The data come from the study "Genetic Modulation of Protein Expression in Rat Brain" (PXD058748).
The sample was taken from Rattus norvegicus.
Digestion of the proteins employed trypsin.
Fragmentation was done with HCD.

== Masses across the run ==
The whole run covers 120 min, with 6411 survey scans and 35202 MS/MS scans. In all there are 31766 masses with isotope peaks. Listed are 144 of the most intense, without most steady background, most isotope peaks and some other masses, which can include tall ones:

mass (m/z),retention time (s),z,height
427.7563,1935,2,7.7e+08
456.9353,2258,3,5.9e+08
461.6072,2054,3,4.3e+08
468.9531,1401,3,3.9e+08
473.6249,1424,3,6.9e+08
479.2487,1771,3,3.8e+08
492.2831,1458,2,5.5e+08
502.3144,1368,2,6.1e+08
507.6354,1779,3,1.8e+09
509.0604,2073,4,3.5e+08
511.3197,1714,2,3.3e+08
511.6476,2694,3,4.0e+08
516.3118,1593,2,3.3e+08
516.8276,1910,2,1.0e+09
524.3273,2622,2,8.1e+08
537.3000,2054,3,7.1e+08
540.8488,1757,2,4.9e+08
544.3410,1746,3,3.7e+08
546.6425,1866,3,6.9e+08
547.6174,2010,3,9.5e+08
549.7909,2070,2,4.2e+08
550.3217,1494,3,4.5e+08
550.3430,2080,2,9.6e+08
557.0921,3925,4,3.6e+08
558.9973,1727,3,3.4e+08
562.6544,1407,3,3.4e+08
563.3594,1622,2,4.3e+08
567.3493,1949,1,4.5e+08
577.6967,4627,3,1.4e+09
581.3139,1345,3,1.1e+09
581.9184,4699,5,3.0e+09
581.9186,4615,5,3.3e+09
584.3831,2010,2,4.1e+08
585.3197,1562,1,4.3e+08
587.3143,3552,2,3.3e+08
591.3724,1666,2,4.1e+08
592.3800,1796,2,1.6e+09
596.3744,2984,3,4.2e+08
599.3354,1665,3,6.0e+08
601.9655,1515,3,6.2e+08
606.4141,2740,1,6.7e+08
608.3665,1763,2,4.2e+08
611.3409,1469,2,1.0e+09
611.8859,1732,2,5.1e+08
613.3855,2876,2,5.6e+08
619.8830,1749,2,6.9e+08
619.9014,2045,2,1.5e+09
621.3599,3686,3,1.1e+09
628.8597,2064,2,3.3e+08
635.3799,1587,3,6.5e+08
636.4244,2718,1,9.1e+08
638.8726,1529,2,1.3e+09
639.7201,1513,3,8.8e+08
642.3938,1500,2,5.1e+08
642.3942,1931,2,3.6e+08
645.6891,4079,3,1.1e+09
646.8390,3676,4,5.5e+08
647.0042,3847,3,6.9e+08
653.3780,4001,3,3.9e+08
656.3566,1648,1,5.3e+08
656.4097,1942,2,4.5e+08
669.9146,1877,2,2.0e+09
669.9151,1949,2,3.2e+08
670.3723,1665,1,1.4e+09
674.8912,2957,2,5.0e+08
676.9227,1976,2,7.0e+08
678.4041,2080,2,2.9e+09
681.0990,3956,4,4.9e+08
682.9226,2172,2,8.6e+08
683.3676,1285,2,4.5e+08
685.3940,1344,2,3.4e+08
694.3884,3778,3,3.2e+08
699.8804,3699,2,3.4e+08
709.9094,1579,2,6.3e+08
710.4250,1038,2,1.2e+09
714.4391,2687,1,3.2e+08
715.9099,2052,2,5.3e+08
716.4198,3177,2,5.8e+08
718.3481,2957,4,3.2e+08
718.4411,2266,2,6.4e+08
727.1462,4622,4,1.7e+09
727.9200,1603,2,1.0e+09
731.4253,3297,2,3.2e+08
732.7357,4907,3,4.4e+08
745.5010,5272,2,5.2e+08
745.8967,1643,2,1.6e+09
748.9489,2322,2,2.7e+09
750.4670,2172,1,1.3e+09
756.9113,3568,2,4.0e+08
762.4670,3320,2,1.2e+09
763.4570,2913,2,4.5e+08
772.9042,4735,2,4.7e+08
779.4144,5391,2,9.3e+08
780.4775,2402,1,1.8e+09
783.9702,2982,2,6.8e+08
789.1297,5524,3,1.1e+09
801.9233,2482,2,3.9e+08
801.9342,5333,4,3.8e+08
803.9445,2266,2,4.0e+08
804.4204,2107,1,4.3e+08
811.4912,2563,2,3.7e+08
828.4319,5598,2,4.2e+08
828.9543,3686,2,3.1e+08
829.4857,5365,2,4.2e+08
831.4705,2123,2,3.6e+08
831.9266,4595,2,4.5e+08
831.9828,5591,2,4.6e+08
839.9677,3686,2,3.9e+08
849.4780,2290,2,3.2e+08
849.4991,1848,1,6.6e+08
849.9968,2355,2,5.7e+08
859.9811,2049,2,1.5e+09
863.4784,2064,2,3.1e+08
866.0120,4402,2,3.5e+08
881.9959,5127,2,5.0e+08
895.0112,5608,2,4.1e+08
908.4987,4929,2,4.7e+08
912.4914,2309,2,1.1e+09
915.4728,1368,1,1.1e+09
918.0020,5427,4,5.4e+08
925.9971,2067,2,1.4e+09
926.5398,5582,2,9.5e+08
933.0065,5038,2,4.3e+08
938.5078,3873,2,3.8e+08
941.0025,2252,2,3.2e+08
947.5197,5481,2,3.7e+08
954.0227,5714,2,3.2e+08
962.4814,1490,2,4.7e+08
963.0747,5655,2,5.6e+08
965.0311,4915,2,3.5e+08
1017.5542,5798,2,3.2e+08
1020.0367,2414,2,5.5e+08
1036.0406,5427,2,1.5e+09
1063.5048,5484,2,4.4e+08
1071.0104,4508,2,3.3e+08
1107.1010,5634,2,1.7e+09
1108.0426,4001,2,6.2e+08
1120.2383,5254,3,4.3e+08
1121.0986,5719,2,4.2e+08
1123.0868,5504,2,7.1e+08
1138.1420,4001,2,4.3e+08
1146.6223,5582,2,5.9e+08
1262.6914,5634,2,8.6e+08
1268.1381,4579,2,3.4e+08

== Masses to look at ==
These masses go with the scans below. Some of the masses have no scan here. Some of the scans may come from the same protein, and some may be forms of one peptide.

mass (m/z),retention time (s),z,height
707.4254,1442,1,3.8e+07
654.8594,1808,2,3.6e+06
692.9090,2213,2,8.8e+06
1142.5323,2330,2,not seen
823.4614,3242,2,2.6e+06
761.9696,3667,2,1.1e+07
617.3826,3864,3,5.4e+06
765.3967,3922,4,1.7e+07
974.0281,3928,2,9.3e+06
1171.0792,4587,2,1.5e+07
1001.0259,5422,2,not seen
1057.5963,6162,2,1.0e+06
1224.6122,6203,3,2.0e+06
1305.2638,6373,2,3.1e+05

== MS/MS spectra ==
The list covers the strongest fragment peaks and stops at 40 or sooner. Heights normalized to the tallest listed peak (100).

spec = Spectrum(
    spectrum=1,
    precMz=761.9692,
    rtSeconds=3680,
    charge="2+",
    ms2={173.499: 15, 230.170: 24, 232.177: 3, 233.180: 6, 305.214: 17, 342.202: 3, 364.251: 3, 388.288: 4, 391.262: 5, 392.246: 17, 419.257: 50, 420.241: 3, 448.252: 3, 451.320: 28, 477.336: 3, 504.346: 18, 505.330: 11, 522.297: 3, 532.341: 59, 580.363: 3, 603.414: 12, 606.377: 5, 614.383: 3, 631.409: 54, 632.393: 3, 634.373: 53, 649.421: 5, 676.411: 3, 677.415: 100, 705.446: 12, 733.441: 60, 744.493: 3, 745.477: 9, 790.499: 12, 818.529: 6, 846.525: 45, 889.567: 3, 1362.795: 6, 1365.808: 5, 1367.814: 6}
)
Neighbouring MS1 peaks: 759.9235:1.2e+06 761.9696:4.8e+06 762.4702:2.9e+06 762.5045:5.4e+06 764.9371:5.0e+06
Assigned peaks:
* 451.320 = y1
* 580.363 = y2
* 677.415 = y3
* 790.499 = y4
* 889.567 = y5
* 392.246 = b1
* 505.330 = b2
* 634.373 = b3
* 733.441 = b4
* 846.525 = b5
* 364.251 = a1
* 477.336 = a2
* 606.377 = a3
* 705.446 = a4
* 818.529 = a5
* 342.202 = int LEV
* 305.214 = tag ion
Likeliest peptide: (+304.21)-SLEVIPEK(+304.21)
Probability: 0.99
Lower-ranked matches: none found
Protein: Phosphoinositide phospholipase C (Plcl2, F1M324)

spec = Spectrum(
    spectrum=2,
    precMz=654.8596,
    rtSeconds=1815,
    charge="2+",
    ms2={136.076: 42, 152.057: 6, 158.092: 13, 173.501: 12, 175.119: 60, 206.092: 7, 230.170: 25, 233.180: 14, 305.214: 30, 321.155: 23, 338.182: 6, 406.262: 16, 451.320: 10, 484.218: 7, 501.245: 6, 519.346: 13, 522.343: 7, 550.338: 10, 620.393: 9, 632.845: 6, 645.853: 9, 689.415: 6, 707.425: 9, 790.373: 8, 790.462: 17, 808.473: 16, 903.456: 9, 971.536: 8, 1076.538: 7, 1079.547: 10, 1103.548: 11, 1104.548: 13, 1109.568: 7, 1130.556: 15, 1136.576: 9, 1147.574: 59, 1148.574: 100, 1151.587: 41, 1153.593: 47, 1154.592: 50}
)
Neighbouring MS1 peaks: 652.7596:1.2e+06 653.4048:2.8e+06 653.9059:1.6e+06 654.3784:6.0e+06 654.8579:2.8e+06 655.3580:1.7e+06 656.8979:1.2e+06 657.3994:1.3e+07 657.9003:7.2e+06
Assigned peaks:
* 175.119 = y1
* 338.182 = y2
* 501.245 = y3
* 790.373 = y6
* 903.456 = y7
* 406.262 = b1
* 519.346 = b2
* 620.393 = b3
* 707.425 = b4
* 808.473 = b5
* 971.536 = b6
* 158.092 = y1-17
* 321.155 = y2-17
* 484.218 = y3-17
* 689.415 = b4-18
* 790.462 = b5-18
* 645.853 = p-18(2+)
* 136.076 = imm Y
* 305.214 = tag ion
Likeliest peptide: (+304.21)-TITSTYYR
Probability: 0.99
Lower-ranked matches: none found
Protein: Ras-related protein Rab-35 (Rab35, Q5U316)

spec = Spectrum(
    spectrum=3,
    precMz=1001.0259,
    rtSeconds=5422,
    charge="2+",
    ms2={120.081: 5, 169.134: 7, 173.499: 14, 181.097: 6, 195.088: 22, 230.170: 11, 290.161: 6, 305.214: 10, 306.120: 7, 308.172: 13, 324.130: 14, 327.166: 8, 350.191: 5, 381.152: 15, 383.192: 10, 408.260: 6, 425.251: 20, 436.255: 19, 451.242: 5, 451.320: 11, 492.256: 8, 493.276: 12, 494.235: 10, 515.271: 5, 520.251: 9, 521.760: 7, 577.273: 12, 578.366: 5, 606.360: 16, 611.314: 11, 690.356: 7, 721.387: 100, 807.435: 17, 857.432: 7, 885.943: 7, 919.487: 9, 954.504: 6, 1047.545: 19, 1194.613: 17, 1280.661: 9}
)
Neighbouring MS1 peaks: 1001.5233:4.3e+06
Assigned peaks:
* 425.251 = y4
* 611.314 = y6
* 807.435 = y8
* 954.504 = y9
* 1280.661 = y12
* 436.255 = b1
* 493.276 = b2
* 606.360 = b3
* 721.387 = b4
* 919.487 = b6
* 1047.545 = b7
* 1194.613 = b8
* 857.432 = b13(2+)
* 885.943 = b14(2+)
* 408.260 = a1
* 578.366 = a3
* 195.088 = int HG
* 306.120 = int GEH-18
* 308.172 = int HGI
* 324.130 = int GEH
* 327.166 = int PTQ
* 381.152 = int GEHG
* 383.192 = int GLDP
* 520.251 = int PVGEH
* 577.273 = int PVGEHG
* 120.081 = imm F
* 305.214 = tag ion
Likeliest peptide: (+304.21)-MGLDPTQFPVGEHGIV
Probability: 0.99
Lower-ranked matches: none found
Protein: Methylthioribulose-1-phosphate dehydratase (Apip, D3ZUI1)

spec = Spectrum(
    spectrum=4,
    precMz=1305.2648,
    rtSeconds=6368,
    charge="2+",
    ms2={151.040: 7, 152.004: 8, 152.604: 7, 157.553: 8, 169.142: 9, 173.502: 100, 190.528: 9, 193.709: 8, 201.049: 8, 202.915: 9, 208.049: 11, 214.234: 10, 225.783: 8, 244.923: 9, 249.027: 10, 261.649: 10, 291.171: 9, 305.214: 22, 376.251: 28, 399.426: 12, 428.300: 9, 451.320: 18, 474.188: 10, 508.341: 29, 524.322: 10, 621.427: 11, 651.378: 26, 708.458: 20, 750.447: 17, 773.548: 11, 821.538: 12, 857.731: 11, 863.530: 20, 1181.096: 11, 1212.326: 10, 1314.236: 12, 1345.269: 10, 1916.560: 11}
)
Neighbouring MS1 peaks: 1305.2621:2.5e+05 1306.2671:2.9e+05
Assigned peaks:
* 451.320 = y1
* 508.341 = y2
* 621.427 = y3
* 708.458 = y4
* 821.538 = y5
* 376.251 = b1
* 651.378 = b3
* 750.447 = b4
* 863.530 = b5
* 305.214 = tag ion
Likeliest peptide: (+304.21)-AFQVLMELENPVLISLGK(+304.21)
Probability: 0.99
Lower-ranked matches: none found
Protein: Phospholysine phosphohistidine inorganic pyrophosphate phosphatase (Lhpp, Q5I0D5)

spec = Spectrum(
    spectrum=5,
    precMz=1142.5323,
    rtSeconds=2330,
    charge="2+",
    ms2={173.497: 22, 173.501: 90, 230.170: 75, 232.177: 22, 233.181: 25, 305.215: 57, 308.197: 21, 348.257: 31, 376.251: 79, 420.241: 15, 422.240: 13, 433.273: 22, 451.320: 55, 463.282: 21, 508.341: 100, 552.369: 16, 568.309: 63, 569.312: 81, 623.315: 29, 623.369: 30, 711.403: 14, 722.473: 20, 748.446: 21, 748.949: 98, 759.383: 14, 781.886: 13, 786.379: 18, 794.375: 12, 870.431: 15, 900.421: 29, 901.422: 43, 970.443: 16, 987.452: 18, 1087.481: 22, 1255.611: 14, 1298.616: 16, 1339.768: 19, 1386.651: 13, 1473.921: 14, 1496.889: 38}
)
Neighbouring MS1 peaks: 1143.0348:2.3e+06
Assigned peaks:
* 451.320 = y1
* 508.341 = y2
* 623.369 = y3
* 870.431 = y5
* 1087.481 = y7
* 376.251 = b1
* 463.282 = b2
* 623.315 = b3
* 786.379 = b4
* 900.421 = b5
* 987.452 = b6
* 348.257 = a1
* 305.215 = tag ion
Likeliest peptide: (+304.21)-ASC(+57.02)YNSPLGC(+57.02)C(+57.02)SDGK(+304.21)
Probability: 0.99
Lower-ranked matches: none found
Protein: Agrin (Agrn, P25304)

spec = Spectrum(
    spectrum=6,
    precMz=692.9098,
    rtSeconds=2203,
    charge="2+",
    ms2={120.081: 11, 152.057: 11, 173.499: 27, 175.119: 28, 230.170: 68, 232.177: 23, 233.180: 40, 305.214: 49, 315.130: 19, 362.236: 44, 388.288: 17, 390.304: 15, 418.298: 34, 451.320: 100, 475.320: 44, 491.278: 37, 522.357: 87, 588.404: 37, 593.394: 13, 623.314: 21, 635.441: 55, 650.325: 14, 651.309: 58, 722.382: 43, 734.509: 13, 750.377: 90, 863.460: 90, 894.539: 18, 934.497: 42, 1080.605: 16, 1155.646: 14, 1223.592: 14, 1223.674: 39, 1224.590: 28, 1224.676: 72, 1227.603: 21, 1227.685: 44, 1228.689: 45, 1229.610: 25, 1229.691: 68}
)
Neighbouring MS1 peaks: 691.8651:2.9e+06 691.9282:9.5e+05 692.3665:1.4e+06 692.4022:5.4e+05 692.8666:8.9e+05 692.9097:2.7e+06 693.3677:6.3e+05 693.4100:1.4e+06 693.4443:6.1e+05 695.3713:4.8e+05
Assigned peaks:
* 451.320 = y1
* 522.357 = y2
* 635.441 = y3
* 734.509 = y4
* 894.539 = y5
* 362.236 = b1
* 491.278 = b2
* 651.309 = b3
* 750.377 = b4
* 863.460 = b5
* 934.497 = b6
* 623.314 = a3
* 722.382 = a4
* 305.214 = tag ion
Likeliest peptide: (+304.21)-GEC(+57.02)VLAK(+304.21)
Probability: 0.99
Lower-ranked matches: none found
Protein: Gephyrin (Gphn, Q03555)

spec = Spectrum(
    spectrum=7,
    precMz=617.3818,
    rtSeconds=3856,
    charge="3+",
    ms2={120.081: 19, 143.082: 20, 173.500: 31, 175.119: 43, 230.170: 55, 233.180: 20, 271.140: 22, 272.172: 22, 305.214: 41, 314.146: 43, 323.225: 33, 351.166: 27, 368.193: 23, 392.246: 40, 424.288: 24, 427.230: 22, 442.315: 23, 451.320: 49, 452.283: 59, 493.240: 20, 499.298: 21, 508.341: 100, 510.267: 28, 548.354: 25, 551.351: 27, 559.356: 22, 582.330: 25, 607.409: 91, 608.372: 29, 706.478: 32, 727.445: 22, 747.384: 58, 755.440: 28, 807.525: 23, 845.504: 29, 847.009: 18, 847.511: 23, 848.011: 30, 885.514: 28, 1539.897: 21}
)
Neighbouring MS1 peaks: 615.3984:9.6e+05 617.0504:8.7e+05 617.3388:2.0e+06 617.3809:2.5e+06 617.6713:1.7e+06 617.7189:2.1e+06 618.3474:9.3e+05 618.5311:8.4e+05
Assigned peaks:
* 451.320 = y1
* 442.315 = y2(2+)
* 548.354 = y4(2+)
* 452.283 = b1
* 551.351 = b2
* 608.372 = b3
* 755.440 = b4
* 424.288 = a1
* 727.445 = a4
* 120.081 = imm F
* 305.214 = tag ion
Likeliest peptide: (+304.21)-FVGFPDK(+304.21)K(+304.21)
Probability: 0.99
Lower-ranked matches: none found
Protein: Hyaluronan and proteoglycan link protein 1 (Hapln1, P03994)

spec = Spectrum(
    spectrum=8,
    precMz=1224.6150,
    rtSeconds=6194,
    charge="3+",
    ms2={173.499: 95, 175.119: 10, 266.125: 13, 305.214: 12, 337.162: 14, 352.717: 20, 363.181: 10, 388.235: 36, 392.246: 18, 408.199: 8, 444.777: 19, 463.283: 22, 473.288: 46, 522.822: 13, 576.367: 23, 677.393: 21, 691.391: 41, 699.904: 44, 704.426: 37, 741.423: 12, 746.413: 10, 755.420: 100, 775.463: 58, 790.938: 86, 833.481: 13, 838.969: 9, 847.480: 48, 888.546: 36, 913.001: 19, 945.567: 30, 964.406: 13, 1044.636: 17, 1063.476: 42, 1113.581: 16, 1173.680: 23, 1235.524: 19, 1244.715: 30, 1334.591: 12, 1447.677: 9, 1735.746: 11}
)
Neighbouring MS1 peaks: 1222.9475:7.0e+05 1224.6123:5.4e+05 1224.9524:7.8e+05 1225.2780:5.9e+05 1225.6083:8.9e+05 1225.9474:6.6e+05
Assigned peaks:
* 175.119 = y1
* 363.181 = y3
* 964.406 = y9
* 1063.476 = y10
* 1235.524 = y12
* 1334.591 = y13
* 1447.677 = y14
* 392.246 = b1
* 463.283 = b2
* 576.367 = b3
* 704.426 = b4
* 775.463 = b5
* 888.546 = b6
* 945.567 = b7
* 1044.636 = b8
* 1173.680 = b9
* 1244.715 = b10
* 691.391 = b11(2+)
* 755.420 = b12(2+)
* 790.938 = b13(2+)
* 847.480 = b14(2+)
* 913.001 = b15(2+)
* 746.413 = b12-18(2+)
* 838.969 = b14-17(2+)
* 266.125 = int HQ
* 337.162 = int AHQ
* 408.199 = int AHQA
* 305.214 = tag ion
Likeliest peptide: (+304.21)-SALQAIGVEAHQAIMIGDDIVGDVGGAQQC(+57.02)GMR
Probability: 0.99
Lower-ranked matches: none found
Protein: Phospholysine phosphohistidine inorganic pyrophosphate phosphatase (Lhpp, Q5I0D5)

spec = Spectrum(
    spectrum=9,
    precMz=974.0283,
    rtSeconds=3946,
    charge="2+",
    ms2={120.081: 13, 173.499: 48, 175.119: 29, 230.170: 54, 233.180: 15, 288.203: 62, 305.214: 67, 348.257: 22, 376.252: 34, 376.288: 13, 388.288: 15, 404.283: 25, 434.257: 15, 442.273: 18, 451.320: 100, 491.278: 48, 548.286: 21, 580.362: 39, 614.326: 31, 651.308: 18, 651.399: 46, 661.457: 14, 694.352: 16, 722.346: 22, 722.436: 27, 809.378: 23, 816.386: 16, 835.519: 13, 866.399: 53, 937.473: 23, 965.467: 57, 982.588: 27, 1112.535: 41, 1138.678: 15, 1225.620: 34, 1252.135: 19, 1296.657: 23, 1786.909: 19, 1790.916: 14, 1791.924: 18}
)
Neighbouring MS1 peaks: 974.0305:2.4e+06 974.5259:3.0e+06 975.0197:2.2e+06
Assigned peaks:
* 451.320 = y1
* 580.362 = y2
* 651.399 = y3
* 722.436 = y4
* 835.519 = y5
* 982.588 = y6
* 1138.678 = y8
* 376.252 = b1
* 491.278 = b2
* 651.308 = b3
* 722.346 = b4
* 809.378 = b5
* 866.399 = b6
* 965.467 = b7
* 1112.535 = b8
* 1225.620 = b9
* 1296.657 = b10
* 348.257 = a1
* 694.352 = a4
* 937.473 = a7
* 120.081 = imm F
* 305.214 = tag ion
Likeliest peptide: (+304.21)-ADC(+57.02)ASGVFLAAEK(+304.21)
Probability: 0.99
Lower-ranked matches: none found
Protein: AP-1 complex subunit gamma (Ap1g1, A0A8I5Y697)

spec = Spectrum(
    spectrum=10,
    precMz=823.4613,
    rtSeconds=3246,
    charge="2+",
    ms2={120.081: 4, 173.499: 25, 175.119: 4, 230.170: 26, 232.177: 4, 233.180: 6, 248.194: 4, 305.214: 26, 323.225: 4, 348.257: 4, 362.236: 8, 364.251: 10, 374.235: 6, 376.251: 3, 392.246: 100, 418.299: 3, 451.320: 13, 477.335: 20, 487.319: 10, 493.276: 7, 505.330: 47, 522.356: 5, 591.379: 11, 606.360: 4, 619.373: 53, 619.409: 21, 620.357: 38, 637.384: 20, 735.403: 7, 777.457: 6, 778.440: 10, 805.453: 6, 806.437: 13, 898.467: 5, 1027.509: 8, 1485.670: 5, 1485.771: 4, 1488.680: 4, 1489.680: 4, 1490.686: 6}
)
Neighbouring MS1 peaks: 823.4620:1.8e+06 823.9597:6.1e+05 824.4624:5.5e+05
Assigned peaks:
* 451.320 = y1
* 522.356 = y2
* 619.409 = y3
* 362.236 = b1
* 493.276 = b2
* 606.360 = b3
* 735.403 = b4
* 898.467 = b5
* 1027.509 = b6
* 505.330 = y2-17
* 305.214 = tag ion
Likeliest peptide: (+304.21)-GMLEYEPAK(+304.21)
Probability: 0.99
Lower-ranked matches: none found
Protein: Serine/threonine-protein kinase STK11 (Stk11, D4AE59)

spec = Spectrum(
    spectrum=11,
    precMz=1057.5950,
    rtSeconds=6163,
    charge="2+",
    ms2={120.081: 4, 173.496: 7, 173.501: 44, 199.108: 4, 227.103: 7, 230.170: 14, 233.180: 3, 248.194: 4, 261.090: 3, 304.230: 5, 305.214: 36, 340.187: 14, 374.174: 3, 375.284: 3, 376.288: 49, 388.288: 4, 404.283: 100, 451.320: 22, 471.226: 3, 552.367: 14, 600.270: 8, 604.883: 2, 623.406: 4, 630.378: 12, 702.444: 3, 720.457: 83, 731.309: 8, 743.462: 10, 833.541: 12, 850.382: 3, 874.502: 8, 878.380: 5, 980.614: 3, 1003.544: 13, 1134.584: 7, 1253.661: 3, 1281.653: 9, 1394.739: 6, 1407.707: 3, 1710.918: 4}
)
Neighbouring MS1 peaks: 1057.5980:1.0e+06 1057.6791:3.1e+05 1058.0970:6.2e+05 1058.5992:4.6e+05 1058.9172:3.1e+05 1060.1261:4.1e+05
Assigned peaks:
* 451.320 = y1
* 552.367 = y2
* 623.406 = y3
* 720.457 = y4
* 833.541 = y5
* 980.614 = y6
* 1710.918 = y12
* 404.283 = b1
* 630.378 = b3
* 743.462 = b4
* 874.502 = b5
* 1003.544 = b6
* 1134.584 = b7
* 1281.653 = b8
* 1394.739 = b9
* 702.444 = y4-18
* 376.288 = a1
* 1253.661 = a8
* 199.108 = int PE-28
* 227.103 = int PE
* 261.090 = int ME
* 340.187 = int PEL
* 374.174 = int ELM
* 471.226 = int PELM
* 600.270 = int PELME
* 731.309 = int PELMEM
* 120.081 = imm F
* 305.214 = tag ion
Likeliest peptide: (+304.21)-VPELMEMFLPATK(+304.21)
Probability: 0.99
Lower-ranked matches: none found
Protein: AP-1 complex subunit gamma (Ap1g1, A0A8I5Y697)

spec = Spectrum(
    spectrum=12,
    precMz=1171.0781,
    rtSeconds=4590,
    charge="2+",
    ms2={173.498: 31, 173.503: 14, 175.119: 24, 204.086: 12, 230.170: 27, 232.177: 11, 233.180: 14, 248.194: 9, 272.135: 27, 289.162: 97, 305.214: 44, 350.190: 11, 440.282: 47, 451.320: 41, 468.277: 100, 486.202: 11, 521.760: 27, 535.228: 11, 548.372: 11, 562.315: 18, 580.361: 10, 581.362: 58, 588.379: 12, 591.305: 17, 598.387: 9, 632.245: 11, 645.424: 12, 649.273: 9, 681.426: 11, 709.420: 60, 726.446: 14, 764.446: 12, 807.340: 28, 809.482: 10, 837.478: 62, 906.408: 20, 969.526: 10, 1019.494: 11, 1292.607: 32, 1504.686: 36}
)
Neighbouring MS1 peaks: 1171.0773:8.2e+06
Assigned peaks:
* 175.119 = y1
* 289.162 = y2
* 535.228 = y4
* 649.273 = y5
* 807.340 = y7
* 906.408 = y8
* 1019.494 = y9
* 1292.607 = y11
* 1504.686 = y13
* 468.277 = b1
* 581.362 = b2
* 709.420 = b3
* 837.478 = b4
* 272.135 = y2-17
* 632.245 = y5-17
* 440.282 = a1
* 681.426 = a3
* 809.482 = a4
* 486.202 = int PDC(+57.02)L
* 305.214 = tag ion
Likeliest peptide: (+304.21)-YLQQPDC(+57.02)LLVGTNMDNR
Probability: 0.99
Lower-ranked matches: none found
Protein: Glycerol-3-phosphate phosphatase (Pgp, D3ZDK7)

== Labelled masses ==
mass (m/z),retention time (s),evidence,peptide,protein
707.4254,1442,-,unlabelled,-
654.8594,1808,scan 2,(+304.21)-TITSTYYR,Rab35
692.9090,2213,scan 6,(+304.21)-GEC(+57.02)VLAK(+304.21),Gphn
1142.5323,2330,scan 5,(+304.21)-ASC(+57.02)YNSPLGC(+57.02)C(+57.02)SDGK(+304.21),Agrn
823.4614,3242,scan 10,(+304.21)-GMLEYEPAK(+304.21),Stk11
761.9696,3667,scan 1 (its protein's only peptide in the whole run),(+304.21)-SLEVIPEK(+304.21),Plcl2 (rests on one peptide)
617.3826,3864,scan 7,(+304.21)-FVGFPDK(+304.21)K(+304.21),Hapln1
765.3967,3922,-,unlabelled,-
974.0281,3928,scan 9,(+304.21)-ADC(+57.02)ASGVFLAAEK(+304.21),Ap1g1
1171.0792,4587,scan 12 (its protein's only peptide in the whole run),(+304.21)-YLQQPDC(+57.02)LLVGTNMDNR,Pgp (rests on one peptide)
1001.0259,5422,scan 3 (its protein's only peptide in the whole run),(+304.21)-MGLDPTQFPVGEHGIV,Apip (rests on one peptide)
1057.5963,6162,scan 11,(+304.21)-VPELMEMFLPATK(+304.21),Ap1g1
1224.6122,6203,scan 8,(+304.21)-SALQAIGVEAHQAIMIGDDIVGDVGGAQQC(+57.02)GMR,Lhpp
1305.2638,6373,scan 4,(+304.21)-AFQVLMELENPVLISLGK(+304.21),Lhpp

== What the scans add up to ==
- Scans 4 and 8: 2 peptides of Phospholysine phosphohistidine inorganic pyrophosphate phosphatase (Lhpp, Q5I0D5). These scans cover residues 138-155 and 197-229 of its 270 residues.
- Scans 9 and 11: 2 peptides of AP-1 complex subunit gamma (Ap1g1, A0A8I5Y697). These scans cover residues 196-208 and 426-438 of its 850 residues.